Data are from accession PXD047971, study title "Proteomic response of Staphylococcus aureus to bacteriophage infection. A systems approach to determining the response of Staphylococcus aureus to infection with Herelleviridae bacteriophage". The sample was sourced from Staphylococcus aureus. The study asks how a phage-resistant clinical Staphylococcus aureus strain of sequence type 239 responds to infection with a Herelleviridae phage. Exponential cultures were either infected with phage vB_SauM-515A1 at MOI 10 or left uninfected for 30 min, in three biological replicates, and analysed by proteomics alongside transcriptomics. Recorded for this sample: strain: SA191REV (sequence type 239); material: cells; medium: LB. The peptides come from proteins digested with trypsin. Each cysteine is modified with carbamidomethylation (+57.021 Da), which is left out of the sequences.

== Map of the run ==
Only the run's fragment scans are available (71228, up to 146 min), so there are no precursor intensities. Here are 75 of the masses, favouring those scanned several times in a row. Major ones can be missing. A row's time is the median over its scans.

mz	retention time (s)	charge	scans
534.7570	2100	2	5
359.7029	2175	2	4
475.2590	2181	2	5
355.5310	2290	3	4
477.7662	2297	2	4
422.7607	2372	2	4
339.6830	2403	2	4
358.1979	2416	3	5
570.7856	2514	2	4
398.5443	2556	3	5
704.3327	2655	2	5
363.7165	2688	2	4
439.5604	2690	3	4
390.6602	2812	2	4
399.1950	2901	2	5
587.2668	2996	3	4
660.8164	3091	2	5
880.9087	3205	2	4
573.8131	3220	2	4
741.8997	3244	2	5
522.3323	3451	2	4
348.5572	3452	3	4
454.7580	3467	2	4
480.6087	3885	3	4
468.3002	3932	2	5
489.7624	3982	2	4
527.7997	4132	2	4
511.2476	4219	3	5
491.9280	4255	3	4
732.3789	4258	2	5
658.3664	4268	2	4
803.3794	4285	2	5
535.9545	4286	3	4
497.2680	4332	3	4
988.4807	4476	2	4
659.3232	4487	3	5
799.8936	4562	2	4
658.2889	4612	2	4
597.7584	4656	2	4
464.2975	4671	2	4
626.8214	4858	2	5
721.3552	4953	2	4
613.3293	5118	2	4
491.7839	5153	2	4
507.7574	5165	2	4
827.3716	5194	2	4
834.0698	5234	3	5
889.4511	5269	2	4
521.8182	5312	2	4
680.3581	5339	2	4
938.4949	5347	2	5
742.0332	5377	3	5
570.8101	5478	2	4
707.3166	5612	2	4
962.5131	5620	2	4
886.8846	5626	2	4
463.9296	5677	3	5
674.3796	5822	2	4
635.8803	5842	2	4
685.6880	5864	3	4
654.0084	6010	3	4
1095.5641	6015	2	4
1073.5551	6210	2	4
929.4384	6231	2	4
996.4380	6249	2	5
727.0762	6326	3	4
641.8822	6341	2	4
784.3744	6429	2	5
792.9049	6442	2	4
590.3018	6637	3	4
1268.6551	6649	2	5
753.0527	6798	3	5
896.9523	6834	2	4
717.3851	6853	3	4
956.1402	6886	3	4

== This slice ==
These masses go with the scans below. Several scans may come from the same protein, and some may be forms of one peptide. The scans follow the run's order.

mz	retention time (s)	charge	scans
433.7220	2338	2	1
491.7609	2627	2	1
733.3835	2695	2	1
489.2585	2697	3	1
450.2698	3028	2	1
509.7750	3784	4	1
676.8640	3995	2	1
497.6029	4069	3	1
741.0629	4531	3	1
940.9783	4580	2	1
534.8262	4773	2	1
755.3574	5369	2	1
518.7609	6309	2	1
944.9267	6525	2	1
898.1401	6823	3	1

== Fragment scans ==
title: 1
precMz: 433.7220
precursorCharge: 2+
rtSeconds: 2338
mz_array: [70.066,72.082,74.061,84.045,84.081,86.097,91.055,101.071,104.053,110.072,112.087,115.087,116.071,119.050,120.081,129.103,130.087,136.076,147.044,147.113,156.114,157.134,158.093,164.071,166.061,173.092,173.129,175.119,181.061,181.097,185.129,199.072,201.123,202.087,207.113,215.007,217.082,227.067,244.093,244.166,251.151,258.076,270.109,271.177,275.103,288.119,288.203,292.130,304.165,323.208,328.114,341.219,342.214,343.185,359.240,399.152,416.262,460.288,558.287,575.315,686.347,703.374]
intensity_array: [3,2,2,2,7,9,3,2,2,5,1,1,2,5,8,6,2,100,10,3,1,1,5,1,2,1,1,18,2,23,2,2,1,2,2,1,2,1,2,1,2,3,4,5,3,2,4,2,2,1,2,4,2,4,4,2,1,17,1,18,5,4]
Peak assignments: 74.061 -> immonium T, 84.045 -> immonium Q-NH3, 86.097 -> immonium L/I, 101.071 -> immonium Q, 112.087 -> immonium R-NH3, 136.076 -> immonium Y, 157.134 -> AL-CO internal, 158.093 -> y1-NH3, 173.092 -> TA internal, 175.119 -> y1, 185.129 -> AL internal, 199.072 -> DT-H2O internal, 217.082 -> DT internal, 244.093 -> QD internal, 270.109 -> DTA-H2O internal, 271.177 -> y2-NH3, 275.103 -> b2-NH3, 288.119 -> DTA internal, 288.203 -> y2, 292.130 -> b2, 342.214 -> y3-NH3, 343.185 -> y6-H2O 2+, 359.240 -> y3, 460.288 -> y4, 558.287 -> y5-NH3, 575.315 -> y5, 686.347 -> y6-NH3, 703.374 -> y6
Assignment: YQDTALR (prob. 0.99)
From: Putative tRNA (cytidine(34)-2'-O)-methyltransferase (SAV1855, A0A0H3JT05)

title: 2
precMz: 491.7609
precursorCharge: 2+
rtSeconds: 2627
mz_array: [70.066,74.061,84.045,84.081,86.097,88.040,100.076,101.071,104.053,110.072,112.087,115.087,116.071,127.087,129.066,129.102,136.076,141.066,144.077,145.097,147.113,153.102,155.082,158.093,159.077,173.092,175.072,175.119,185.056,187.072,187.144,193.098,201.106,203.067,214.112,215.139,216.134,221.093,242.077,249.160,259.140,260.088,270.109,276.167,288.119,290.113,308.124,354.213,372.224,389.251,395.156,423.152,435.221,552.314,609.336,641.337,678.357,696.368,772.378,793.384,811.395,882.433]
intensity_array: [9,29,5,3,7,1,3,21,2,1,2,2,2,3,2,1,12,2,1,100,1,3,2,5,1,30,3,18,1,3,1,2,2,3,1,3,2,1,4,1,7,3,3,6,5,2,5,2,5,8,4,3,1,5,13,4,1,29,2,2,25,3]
Peak assignments: 70.066 -> immonium P, 84.045 -> immonium E-H2O, 86.097 -> immonium L/I, 104.053 -> immonium M, 110.072 -> immonium H, 112.087 -> immonium R-NH3, 158.093 -> y1-NH3, 175.119 -> y1, 435.221 -> y7 2+, 641.337 -> y5, 772.378 -> y6
Assignment: IPMSEHIR (prob. 0.90)
From: Putative tRNA (cytidine(34)-2'-O)-methyltransferase (SAV1855, A0A0H3JT05)
Probable second peptide in the scan: TADSGYLTR (2+), giving 173.092 -> b2, 276.167 -> y2, 288.119 -> b3, 389.251 -> y3, 552.314 -> y4, 609.336 -> y5, 696.368 -> y6, 811.395 -> y7, 882.433 -> y8

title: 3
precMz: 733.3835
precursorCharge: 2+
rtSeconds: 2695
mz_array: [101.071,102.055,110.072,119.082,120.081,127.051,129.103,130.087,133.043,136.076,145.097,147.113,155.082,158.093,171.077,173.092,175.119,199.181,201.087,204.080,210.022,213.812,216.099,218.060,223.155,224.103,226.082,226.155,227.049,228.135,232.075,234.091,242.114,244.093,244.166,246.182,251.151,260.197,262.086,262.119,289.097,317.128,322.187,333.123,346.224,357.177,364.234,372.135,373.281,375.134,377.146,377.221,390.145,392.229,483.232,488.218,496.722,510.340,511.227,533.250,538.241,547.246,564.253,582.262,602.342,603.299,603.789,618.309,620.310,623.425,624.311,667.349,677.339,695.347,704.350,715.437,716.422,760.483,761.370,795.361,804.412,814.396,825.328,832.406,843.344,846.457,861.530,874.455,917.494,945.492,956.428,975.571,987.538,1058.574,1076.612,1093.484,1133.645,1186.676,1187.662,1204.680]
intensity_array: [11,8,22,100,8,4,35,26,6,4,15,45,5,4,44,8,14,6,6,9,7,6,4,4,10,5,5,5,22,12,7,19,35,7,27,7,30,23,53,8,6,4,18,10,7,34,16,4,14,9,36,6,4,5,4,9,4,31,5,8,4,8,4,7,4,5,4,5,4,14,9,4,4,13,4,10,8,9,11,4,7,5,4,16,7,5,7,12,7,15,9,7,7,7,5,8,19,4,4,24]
Peak assignments: 110.072 -> immonium H, 129.103 -> y1-H2O, 130.087 -> y1-NH3, 133.043 -> immonium C(cam), 147.113 -> y1, 234.091 -> a2, 260.197 -> y2, 262.086 -> b2, 289.097 -> CAG internal, 333.123 -> b3, 364.234 -> LHL internal, 372.135 -> b4-H2O, 373.281 -> y3, 390.145 -> b4, 510.340 -> y4, 538.241 -> b10-H2O 2+, 547.246 -> b10 2+, 603.789 -> b11 2+, 623.425 -> y5, 760.483 -> y6, 825.328 -> b8-H2O, 843.344 -> b8, 861.530 -> y7, 956.428 -> b9, 975.571 -> y8, 1093.484 -> b10, 1133.645 -> y10, 1186.676 -> y11-H2O, 1187.662 -> y11-NH3, 1204.680 -> y11
Assignment: TCAGTNTHLHLIK (prob. 0.99)
From: Putative tRNA (cytidine(34)-2'-O)-methyltransferase (SAV1855, A0A0H3JT05)

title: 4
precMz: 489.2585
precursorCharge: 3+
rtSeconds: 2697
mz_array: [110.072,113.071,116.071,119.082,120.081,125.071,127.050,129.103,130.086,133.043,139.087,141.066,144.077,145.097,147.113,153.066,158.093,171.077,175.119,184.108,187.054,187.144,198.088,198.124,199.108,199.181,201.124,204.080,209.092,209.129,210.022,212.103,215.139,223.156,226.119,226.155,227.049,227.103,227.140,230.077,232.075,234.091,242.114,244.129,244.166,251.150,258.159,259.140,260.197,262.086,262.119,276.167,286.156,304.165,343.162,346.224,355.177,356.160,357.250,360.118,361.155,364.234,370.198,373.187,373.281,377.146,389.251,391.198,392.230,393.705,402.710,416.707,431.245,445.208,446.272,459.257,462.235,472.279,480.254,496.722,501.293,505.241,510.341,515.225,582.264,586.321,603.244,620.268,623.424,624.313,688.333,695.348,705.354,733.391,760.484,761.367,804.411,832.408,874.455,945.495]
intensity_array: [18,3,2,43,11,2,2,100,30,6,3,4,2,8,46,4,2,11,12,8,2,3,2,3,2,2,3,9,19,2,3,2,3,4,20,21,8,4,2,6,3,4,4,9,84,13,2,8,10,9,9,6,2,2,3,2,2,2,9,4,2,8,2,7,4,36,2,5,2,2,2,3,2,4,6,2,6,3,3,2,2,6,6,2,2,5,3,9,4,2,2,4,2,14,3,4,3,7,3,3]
The same neutral mass as scan 3, at another charge and at about the same time. Shared peaks include scan 3's b2, y1, y2, y3, y4, y5 and y6.
Peak assignments: 110.072 -> immonium H, 129.103 -> y1-H2O, 130.086 -> y1-NH3, 133.043 -> immonium C(cam), 147.113 -> y1, 187.144 -> y3 2+, 234.091 -> a2, 260.197 -> y2, 262.086 -> b2, 373.281 -> y3, 510.341 -> y4, 623.424 -> y5, 760.484 -> y6
Assignment: TCAGTNTHLHLIK (prob. 0.99)
From: Putative tRNA (cytidine(34)-2'-O)-methyltransferase (SAV1855, A0A0H3JT05)

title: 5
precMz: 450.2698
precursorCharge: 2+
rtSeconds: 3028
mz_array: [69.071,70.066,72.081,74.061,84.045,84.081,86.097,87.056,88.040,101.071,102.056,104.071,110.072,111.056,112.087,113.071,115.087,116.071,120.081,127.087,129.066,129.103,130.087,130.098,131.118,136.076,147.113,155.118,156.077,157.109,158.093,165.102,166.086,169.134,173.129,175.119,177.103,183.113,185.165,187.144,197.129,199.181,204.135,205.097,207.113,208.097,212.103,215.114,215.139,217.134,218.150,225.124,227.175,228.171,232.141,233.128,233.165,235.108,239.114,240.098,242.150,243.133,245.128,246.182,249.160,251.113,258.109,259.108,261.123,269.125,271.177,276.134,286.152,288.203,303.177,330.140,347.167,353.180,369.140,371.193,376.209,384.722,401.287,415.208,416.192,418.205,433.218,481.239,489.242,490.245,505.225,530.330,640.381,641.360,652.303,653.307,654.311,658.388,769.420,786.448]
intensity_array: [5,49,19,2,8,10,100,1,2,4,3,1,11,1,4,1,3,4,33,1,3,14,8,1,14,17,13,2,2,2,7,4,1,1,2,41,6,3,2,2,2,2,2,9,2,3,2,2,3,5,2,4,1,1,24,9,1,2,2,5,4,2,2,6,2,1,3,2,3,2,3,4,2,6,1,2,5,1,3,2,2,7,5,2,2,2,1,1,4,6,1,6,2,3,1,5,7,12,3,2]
Peak assignments: 84.045 -> immonium E-H2O, 86.097 -> immonium L/I, 101.071 -> immonium Q, 102.056 -> immonium E, 112.087 -> immonium R-NH3, 157.109 -> y1-H2O, 158.093 -> y1-NH3, 175.119 -> y1, 225.124 -> b2-NH3, 242.150 -> b2, 271.177 -> y2-NH3, 288.203 -> y2, 353.180 -> b3-NH3, 371.193 -> QEL internal, 384.722 -> y6-H2O 2+, 401.287 -> y3, 481.239 -> b4-H2O, 530.330 -> y4, 640.381 -> y5-H2O, 641.360 -> y5-NH3, 658.388 -> y5, 769.420 -> y6-NH3, 786.448 -> y6
Assignment: IQQELIR (prob. 0.99)
From: UPF0754 membrane protein SAV1846 (SAV1846, Q99T32)

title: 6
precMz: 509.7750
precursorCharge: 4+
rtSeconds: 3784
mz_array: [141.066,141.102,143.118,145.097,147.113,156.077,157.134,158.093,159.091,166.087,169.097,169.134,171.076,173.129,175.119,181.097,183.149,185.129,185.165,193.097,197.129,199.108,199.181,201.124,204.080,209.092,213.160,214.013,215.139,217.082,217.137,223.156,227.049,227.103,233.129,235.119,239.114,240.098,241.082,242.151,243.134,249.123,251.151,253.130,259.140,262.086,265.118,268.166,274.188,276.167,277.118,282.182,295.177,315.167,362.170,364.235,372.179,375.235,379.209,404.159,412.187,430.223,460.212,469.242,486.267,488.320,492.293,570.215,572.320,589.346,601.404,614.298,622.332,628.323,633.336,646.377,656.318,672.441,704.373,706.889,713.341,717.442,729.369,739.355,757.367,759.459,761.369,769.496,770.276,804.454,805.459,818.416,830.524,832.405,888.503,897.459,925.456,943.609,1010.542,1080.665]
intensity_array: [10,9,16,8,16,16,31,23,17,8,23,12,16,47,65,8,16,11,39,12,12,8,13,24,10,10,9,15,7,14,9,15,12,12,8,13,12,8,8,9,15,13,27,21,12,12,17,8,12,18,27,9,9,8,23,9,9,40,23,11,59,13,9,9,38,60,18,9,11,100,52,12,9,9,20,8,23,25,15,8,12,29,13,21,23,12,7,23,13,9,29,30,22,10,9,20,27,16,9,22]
Against scan 4, this peptide measures about 570.32 Da heavier. Recurring here: scan 4's b2. Shifted by that mass: scan 4's y1 to 717.442 (y6 here), y2 to 830.524 (y7 here), y3 to 943.609 (y8 here), y4 to 1080.665 (y9 here).
Peak assignments: 158.093 -> y1-NH3, 175.119 -> y1, 262.086 -> b2, 295.177 -> y5 2+, 379.209 -> y3, 492.293 -> y4, 572.320 -> y5-NH3, 589.346 -> y5, 717.442 -> y6, 830.524 -> y7, 943.609 -> y8, 1080.665 -> y9
Assignment: TCAGTNTHLHLIKPLGFR (prob. 0.99)
From: Putative tRNA (cytidine(34)-2'-O)-methyltransferase (SAV1855, A0A0H3JT05)
Probable second peptide in the scan: LCRPETPAIIVTR (3+), giving 276.167 -> y2, 375.235 -> y3, 430.223 -> b3, 488.320 -> y4, 601.404 -> y5, 656.318 -> b5, 672.441 -> y6, 757.367 -> b6, 769.496 -> y7, 925.456 -> b8

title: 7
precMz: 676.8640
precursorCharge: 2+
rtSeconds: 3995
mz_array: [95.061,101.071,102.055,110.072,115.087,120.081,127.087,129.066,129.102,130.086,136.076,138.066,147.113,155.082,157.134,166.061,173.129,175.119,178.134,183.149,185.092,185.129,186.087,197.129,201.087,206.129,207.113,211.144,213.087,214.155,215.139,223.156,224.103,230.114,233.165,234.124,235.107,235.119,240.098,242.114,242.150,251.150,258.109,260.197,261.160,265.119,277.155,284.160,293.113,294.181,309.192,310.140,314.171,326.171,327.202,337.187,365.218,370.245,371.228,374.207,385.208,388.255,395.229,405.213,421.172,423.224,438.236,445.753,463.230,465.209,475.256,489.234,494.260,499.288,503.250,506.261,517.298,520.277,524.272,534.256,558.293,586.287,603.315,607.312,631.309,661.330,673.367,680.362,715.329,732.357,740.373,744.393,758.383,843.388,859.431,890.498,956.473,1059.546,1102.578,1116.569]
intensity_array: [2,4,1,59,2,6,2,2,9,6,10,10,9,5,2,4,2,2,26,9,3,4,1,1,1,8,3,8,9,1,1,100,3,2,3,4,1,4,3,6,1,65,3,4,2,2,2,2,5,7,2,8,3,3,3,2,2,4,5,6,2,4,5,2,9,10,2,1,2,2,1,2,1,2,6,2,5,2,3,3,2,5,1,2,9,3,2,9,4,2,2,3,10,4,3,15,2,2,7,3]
Peak assignments: 101.071 -> immonium Q, 102.055 -> immonium E, 110.072 -> immonium H, 129.102 -> y1-H2O, 130.086 -> y1-NH3, 136.076 -> immonium Y, 147.113 -> y1, 183.149 -> LP-CO internal, 185.092 -> PD-CO internal, 211.144 -> LP internal, 213.087 -> PD internal, 214.155 -> QI-CO internal, 223.156 -> a2, 230.114 -> EQ-CO internal, 240.098 -> EQ-H2O internal, 242.150 -> QI internal, 251.150 -> b2, 258.109 -> EQ internal, 260.197 -> y2, 265.119 -> YE-CO internal, 277.155 -> IY internal, 293.113 -> YE internal, 310.140 -> PDP internal, 326.171 -> LPD internal, 337.187 -> b6 2+, 370.245 -> y3-H2O, 371.228 -> y3-NH3, 374.207 -> PIY internal, 388.255 -> y3, 421.172 -> YEQ internal, 423.224 -> LPDP internal, 445.753 -> y7 2+, 463.230 -> b4, 489.234 -> DPIY internal, 494.260 -> y8-H2O 2+, 499.288 -> y4-H2O, 503.250 -> PIYE internal, 517.298 -> y4, 534.256 -> IYEQ internal, 586.287 -> PDPIY internal, 631.309 -> PIYEQ internal, 673.367 -> b6, 680.362 -> y5, 715.329 -> PDPIYE internal, 744.393 -> PIYEQI internal, 890.498 -> y7, 1102.578 -> y9
Assignment: HLPDPIYEQIK (prob. 0.99)
From: Serine acetyltransferase (cysE, P67764)

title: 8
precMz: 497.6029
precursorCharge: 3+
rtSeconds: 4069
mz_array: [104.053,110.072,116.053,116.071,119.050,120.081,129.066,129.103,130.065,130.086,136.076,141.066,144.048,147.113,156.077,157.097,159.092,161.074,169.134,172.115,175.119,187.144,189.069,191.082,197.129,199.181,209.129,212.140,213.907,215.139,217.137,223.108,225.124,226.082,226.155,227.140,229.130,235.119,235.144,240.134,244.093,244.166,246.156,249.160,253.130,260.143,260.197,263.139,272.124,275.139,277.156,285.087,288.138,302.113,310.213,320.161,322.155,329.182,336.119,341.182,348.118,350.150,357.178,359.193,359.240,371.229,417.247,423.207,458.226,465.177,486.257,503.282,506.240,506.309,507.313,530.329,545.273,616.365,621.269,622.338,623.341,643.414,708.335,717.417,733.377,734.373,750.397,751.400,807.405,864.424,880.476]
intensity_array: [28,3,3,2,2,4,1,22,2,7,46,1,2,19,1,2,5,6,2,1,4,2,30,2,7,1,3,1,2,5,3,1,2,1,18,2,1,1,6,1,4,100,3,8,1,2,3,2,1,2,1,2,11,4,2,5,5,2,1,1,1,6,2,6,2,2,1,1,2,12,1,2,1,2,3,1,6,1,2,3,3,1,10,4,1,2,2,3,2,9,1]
Peak assignments: 110.072 -> immonium H, 129.103 -> y1-H2O, 130.086 -> y1-NH3, 147.113 -> y1, 209.129 -> y5 2+, 235.119 -> b2, 322.155 -> a3, 329.182 -> y4-NH3, 350.150 -> b3, 417.247 -> y5, 530.329 -> y6, 643.414 -> y7
Assignment: HPDIGDNVLIAAGAK (prob. 0.90)
From: Serine acetyltransferase (cysE, P67764)

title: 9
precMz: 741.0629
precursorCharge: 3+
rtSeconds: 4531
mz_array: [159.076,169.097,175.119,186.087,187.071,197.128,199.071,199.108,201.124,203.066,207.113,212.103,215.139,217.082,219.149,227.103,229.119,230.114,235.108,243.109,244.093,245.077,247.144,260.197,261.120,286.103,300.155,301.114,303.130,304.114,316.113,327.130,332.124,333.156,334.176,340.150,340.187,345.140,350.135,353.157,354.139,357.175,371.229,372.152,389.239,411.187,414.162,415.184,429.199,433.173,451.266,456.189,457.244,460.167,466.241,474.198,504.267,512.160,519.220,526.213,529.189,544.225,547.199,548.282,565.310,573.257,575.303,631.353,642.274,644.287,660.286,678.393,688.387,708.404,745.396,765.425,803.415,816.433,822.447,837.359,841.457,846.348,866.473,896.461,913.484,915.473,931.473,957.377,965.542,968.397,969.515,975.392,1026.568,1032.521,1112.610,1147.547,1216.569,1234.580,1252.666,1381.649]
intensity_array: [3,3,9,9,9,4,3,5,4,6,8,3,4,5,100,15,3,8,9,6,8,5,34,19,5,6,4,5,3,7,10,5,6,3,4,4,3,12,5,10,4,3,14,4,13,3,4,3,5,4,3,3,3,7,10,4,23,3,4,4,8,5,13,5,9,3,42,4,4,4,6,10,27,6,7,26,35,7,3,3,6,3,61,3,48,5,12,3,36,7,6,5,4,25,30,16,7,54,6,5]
Peak assignments: 175.119 -> y1, 199.071 -> b2-NH3, 353.157 -> b3, 457.244 -> y9 2+, 466.241 -> b4, 548.282 -> b5-NH3, 565.310 -> b5, 631.353 -> y6, 678.393 -> b6, 745.396 -> y7, 816.433 -> y8, 841.457 -> b7, 896.461 -> y9-NH3, 913.484 -> y9, 969.515 -> b8, 1026.568 -> y10, 1252.666 -> y12
Assignment: TNHIVLYQPEIPANTGNIAR (prob. 0.90)
From: Putative tRNA (cytidine(34)-2'-O)-methyltransferase (SAV1855, A0A0H3JT05)
Probable second peptide in the scan: VFSDTQDIADELK (2+), giving 247.144 -> b2, 260.197 -> y2, 334.176 -> b3, 389.239 -> y3, 504.267 -> y4, 575.303 -> y5, 688.387 -> y6, 803.415 -> y7, 931.473 -> y8, 1032.521 -> y9, 1147.547 -> y10, 1234.580 -> y11, 1381.649 -> y12

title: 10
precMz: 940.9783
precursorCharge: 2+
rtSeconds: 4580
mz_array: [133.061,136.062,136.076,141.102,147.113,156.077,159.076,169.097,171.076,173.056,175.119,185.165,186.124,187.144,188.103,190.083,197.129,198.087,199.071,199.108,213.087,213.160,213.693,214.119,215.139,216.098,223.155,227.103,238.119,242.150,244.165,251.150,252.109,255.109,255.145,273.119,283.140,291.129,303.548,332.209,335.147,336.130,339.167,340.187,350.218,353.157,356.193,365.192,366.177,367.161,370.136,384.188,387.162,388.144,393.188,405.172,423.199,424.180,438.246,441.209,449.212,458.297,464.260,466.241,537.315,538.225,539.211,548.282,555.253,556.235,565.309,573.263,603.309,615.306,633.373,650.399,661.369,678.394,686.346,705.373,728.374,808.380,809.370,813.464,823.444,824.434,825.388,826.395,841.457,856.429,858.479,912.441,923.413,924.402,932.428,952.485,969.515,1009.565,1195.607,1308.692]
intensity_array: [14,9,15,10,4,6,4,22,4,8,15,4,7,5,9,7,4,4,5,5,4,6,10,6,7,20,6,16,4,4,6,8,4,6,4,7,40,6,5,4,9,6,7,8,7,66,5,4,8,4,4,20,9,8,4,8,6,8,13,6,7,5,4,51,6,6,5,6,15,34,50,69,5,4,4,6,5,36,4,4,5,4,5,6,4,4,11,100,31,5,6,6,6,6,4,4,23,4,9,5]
Relative to scan 9, the neutral mass is about 340.22 Da lighter. Recurring here: that scan's b3, b4, b5, b6, b7 and b8. Shifted by that mass: that scan's y6 to 291.129 (y3 here), y7 to 405.172 (y4 here), y9 to 573.263 (y6 here), y10 to 686.346 (y7 here), y12 to 912.441 (y9 here).
Peak assignments: 133.061 -> y1, 136.076 -> immonium Y, 141.102 -> PA-CO internal, 159.076 -> TG internal, 169.097 -> PA internal, 173.056 -> y2-NH3, 185.165 -> IV-CO internal, 188.103 -> a2, 190.083 -> y2, 198.087 -> b2-H2O, 199.071 -> b2-NH3, 199.108 -> PE-CO internal, 213.160 -> IV internal, 216.098 -> b2, 223.155 -> HI-CO internal, 227.103 -> PE internal, 251.150 -> HI internal, 252.109 -> NH internal, 273.119 -> y3-H2O, 283.140 -> PAN internal, 291.129 -> y3, 335.147 -> b3-H2O, 336.130 -> b3-NH3, 340.187 -> PEI internal, 350.218 -> HIV internal, 353.157 -> b3, 365.192 -> NHI internal, 384.188 -> PANT internal, 387.162 -> y4-H2O, 388.144 -> y4-NH3, 405.172 -> y4, 438.246 -> a4, 441.209 -> PANTG internal, 449.212 -> b4-NH3, 464.260 -> NHIV internal, 466.241 -> b4, 537.315 -> a5, 548.282 -> b5-NH3, 555.253 -> y6-H2O, 556.235 -> y6-NH3, 565.309 -> b5, 573.263 -> y6, 650.399 -> a6, 661.369 -> b6-NH3, 678.394 -> b6, 686.346 -> y7, 813.464 -> a7, 823.444 -> b7-H2O, 824.434 -> b7-NH3, 841.457 -> b7, 912.441 -> y9, 952.485 -> b8-NH3, 969.515 -> b8, 1195.607 -> b10, 1308.692 -> b11
Assignment: TNHIVLYQPEIPANTGN (prob. 0.95)
From: Putative tRNA (cytidine(34)-2'-O)-methyltransferase (SAV1855, A0A0H3JT05)

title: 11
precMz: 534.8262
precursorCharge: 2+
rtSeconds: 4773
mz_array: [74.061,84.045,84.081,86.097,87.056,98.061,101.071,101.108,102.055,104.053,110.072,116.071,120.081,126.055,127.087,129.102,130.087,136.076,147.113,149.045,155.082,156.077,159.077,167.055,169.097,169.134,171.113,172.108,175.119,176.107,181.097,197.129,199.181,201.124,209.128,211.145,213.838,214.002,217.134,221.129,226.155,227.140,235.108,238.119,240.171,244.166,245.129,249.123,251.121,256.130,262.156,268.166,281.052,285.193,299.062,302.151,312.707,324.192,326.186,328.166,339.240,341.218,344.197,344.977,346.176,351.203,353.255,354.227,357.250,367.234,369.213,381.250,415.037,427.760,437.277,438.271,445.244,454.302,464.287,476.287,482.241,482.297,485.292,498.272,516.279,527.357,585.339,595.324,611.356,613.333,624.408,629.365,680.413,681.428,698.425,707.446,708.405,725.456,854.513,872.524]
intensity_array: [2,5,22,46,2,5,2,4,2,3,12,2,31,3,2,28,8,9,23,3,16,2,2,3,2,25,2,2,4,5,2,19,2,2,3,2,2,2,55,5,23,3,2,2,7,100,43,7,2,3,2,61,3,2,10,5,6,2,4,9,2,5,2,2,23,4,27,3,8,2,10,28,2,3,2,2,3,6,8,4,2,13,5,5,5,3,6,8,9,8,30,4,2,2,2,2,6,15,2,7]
Peak assignments: 74.061 -> immonium T, 84.081 -> immonium K-NH3, 86.097 -> immonium L/I, 101.108 -> immonium K, 120.081 -> immonium F, 129.102 -> y1-H2O, 130.087 -> y1-NH3, 147.113 -> y1, 169.134 -> a2, 197.129 -> b2, 226.155 -> y2-H2O, 227.140 -> y2-NH3, 238.119 -> TPG-H2O internal, 244.166 -> y2, 256.130 -> TPG internal, 268.166 -> PGL internal, 312.707 -> y6 2+, 326.186 -> b3-H2O, 328.166 -> PFT-H2O internal, 339.240 -> y3-H2O, 344.197 -> b3, 346.176 -> PFT internal, 354.227 -> y7-H2O 2+, 357.250 -> y3, 369.213 -> TPGL internal, 381.250 -> PGLI internal, 427.760 -> y8-H2O 2+, 445.244 -> b4, 476.287 -> y9-H2O 2+, 485.292 -> y9 2+, 527.357 -> y5, 613.333 -> PFTPGL internal, 624.408 -> y6, 707.446 -> y7-H2O, 725.456 -> y7, 854.513 -> y8-H2O, 872.524 -> y8
Assignment: VPFTPGLIPK (prob. 0.99)
From: UPF0754 membrane protein SAV1846 (SAV1846, Q99T32)

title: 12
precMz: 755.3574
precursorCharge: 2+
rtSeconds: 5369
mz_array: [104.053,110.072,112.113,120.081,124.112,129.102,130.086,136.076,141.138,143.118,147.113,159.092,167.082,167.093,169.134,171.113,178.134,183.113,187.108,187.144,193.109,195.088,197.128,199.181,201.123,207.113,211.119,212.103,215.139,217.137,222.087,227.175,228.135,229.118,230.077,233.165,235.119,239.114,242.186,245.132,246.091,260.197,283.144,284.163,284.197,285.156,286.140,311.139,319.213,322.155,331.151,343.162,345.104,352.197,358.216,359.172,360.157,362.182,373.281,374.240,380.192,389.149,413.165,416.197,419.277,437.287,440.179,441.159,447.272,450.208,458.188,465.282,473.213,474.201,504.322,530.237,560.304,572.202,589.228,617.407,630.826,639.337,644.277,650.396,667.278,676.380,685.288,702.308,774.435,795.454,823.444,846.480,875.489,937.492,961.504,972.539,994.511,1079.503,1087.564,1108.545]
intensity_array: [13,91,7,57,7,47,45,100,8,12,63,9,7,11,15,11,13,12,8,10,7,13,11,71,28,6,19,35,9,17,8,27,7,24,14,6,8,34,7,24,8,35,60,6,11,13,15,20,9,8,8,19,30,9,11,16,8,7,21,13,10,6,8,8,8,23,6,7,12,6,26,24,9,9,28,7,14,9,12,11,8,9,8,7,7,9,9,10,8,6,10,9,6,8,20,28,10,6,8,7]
Peak assignments: none
Assignment: no confident match

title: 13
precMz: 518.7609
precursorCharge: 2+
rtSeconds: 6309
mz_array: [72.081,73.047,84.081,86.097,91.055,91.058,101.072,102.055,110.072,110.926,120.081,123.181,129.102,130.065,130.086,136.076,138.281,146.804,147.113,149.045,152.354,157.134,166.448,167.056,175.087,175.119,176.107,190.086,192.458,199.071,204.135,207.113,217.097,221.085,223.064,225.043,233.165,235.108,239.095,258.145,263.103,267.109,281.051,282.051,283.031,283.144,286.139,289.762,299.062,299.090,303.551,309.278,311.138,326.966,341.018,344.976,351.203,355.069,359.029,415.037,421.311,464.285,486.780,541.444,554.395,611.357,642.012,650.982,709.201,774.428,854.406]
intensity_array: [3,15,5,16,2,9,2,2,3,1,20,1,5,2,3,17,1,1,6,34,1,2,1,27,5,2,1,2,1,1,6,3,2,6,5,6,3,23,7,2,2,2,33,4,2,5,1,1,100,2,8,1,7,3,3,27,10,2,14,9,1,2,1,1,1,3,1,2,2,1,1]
Peak assignments: 84.081 -> immonium K-NH3, 86.097 -> immonium L/I, 120.081 -> immonium F, 129.102 -> y1-H2O, 130.086 -> y1-NH3, 136.076 -> immonium Y, 147.113 -> y1, 204.135 -> y2, 235.108 -> a2, 263.103 -> b2, 351.203 -> y3, 464.285 -> y4, 611.357 -> y5
Assignment: DFYFIFGK (prob. 0.99)
From: Putative tRNA (cytidine(34)-2'-O)-methyltransferase (SAV1855, A0A0H3JT05)

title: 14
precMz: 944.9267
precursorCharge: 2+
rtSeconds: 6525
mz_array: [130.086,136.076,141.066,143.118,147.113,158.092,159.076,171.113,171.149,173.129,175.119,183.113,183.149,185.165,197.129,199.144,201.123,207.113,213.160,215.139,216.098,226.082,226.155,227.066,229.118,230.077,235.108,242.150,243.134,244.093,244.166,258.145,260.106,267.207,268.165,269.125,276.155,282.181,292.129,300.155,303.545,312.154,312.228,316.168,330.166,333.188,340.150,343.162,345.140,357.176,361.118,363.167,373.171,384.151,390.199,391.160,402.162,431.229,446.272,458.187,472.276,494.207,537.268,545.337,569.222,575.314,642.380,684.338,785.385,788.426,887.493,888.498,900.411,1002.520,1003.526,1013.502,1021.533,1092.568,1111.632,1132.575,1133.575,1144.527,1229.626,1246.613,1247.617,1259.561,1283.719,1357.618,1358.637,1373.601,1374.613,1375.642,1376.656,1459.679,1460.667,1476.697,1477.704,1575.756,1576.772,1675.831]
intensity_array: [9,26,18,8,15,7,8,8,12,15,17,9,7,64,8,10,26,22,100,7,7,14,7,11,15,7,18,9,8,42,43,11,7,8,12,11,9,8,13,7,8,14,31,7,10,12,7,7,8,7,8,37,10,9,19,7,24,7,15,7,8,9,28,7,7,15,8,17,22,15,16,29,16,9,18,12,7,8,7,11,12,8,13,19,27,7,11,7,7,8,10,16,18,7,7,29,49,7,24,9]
Peak assignments: 130.086 -> y1-NH3, 141.066 -> b2-H2O, 147.113 -> y1, 159.076 -> b2, 258.145 -> y2-H2O, 269.125 -> b3-H2O, 276.155 -> y2, 373.171 -> y3-NH3, 384.151 -> b4-H2O, 390.199 -> y3, 402.162 -> b4, 537.268 -> y4, 684.338 -> y5, 785.385 -> y6, 900.411 -> y7, 1013.502 -> y8, 1144.527 -> y9, 1259.561 -> y10, 1373.601 -> y11, 1374.613 -> y11 isotope
Assignment: GTQDINDMLDTFFNEK selected as M+1 (prob. 0.99)
From: a variant or close relative of UPF0754 membrane protein SAV1846 (SAV1846, Q99T32)

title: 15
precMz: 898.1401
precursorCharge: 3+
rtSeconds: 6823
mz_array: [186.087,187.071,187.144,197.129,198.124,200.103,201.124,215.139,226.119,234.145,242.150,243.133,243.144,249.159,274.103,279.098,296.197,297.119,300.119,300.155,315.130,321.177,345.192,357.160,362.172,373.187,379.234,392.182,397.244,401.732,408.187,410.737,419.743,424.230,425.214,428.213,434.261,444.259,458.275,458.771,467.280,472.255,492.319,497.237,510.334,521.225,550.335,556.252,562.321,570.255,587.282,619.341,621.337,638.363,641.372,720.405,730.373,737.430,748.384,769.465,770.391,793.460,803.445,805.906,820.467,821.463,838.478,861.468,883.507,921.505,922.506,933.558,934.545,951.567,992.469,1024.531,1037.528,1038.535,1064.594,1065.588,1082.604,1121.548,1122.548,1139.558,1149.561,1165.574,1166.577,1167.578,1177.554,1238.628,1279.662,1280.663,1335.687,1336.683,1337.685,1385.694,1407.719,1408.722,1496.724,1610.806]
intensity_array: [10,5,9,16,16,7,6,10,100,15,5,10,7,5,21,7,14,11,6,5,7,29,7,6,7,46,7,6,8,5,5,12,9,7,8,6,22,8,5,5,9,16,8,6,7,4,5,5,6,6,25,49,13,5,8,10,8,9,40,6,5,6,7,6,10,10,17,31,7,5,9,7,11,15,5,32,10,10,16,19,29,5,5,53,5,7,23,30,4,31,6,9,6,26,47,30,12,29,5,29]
Peak assignments: 186.087 -> AN internal, 187.071 -> EG internal, 187.144 -> TL-CO internal, 197.129 -> PV internal, 198.124 -> PQ-CO internal, 200.103 -> b2, 201.124 -> VT internal, 215.139 -> TL internal, 226.119 -> PQ internal, 234.145 -> y2, 242.150 -> QL internal, 243.133 -> LE internal, 243.144 -> NK internal, 279.098 -> DY internal, 296.197 -> PVV internal, 297.119 -> b3-NH3, 300.155 -> LEG internal, 315.130 -> EGQ internal, 321.177 -> y3, 357.160 -> MPQ internal, 362.172 -> FVD internal, 373.187 -> PQF internal, 392.182 -> DYL internal, 397.244 -> PVVT internal, 410.737 -> b8-H2O 2+, 419.743 -> b8 2+, 424.230 -> b4-H2O, 425.214 -> b4-NH3, 428.213 -> LEGQ internal, 434.261 -> y4, 467.280 -> b9-H2O 2+, 472.255 -> PQFV internal, 521.225 -> DYLE internal, 562.321 -> y5, 587.282 -> PQFVD internal, 619.341 -> y6, 621.337 -> b6-NH3, 638.363 -> b6, 641.372 -> PVVTLM internal, 720.405 -> b7-NH3, 730.373 -> y7-H2O, 737.430 -> b7, 748.384 -> y7, 805.906 -> y14 2+, 820.467 -> b8-H2O, 838.478 -> b8, 861.468 -> y8, 933.558 -> b9-H2O, 951.567 -> b9, 1024.531 -> y9, 1037.528 -> b18 2+, 1064.594 -> b10-H2O, 1082.604 -> b10, 1121.548 -> y10-H2O, 1122.548 -> y10-H2O isotope, 1139.558 -> y10, 1238.628 -> y11, 1385.694 -> y12, 1496.724 -> y13-NH3, 1610.806 -> y14
Assignment: QANKPVVTLMPQFVDYLEGQLSSK (prob. 0.99)
From: UPF0754 membrane protein SAV1846 (SAV1846, Q99T32)

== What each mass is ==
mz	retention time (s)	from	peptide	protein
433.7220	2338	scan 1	YQDTALR	Putative tRNA (cytidine(34)-2'-O)-methyltransferase (A0A0H3JT05)
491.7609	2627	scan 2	IPMSEHIR	Putative tRNA (cytidine(34)-2'-O)-methyltransferase (A0A0H3JT05)
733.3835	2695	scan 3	TCAGTNTHLHLIK	Putative tRNA (cytidine(34)-2'-O)-methyltransferase (A0A0H3JT05)
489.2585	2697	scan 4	TCAGTNTHLHLIK	Putative tRNA (cytidine(34)-2'-O)-methyltransferase (A0A0H3JT05)
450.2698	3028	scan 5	IQQELIR	SAV1846
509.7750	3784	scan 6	TCAGTNTHLHLIKPLGFR	Putative tRNA (cytidine(34)-2'-O)-methyltransferase (A0A0H3JT05)
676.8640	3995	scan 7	HLPDPIYEQIK	cysE
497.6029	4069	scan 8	HPDIGDNVLIAAGAK	cysE
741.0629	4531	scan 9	TNHIVLYQPEIPANTGNIAR	Putative tRNA (cytidine(34)-2'-O)-methyltransferase (A0A0H3JT05)
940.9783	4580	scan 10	TNHIVLYQPEIPANTGN	Putative tRNA (cytidine(34)-2'-O)-methyltransferase (A0A0H3JT05)
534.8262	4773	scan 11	VPFTPGLIPK	SAV1846
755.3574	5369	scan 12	unknown	-
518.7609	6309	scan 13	DFYFIFGK	Putative tRNA (cytidine(34)-2'-O)-methyltransferase (A0A0H3JT05)
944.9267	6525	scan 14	GTQDINDMLDTFFNEK selected as M+1	a variant or close relative of SAV1846
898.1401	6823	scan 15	QANKPVVTLMPQFVDYLEGQLSSK	SAV1846

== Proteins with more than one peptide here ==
- Scans 1, 2, 3, 4, 6, 9, 10 and 13: 7 peptides of Putative tRNA (cytidine(34)-2'-O)-methyltransferase (SAV1855, A0A0H3JT05). These scans cover residues 2-39, 97-104 and 117-131 of its 156 residues.
- Scans 5, 11, 14 and 15: 4 peptides of UPF0754 membrane protein SAV1846 (SAV1846, Q99T32) or of its close relatives.
- Scans 7 and 8: 2 peptides of Serine acetyltransferase (cysE, P67764). These scans cover residues 117-131 and 183-193 of its 213 residues.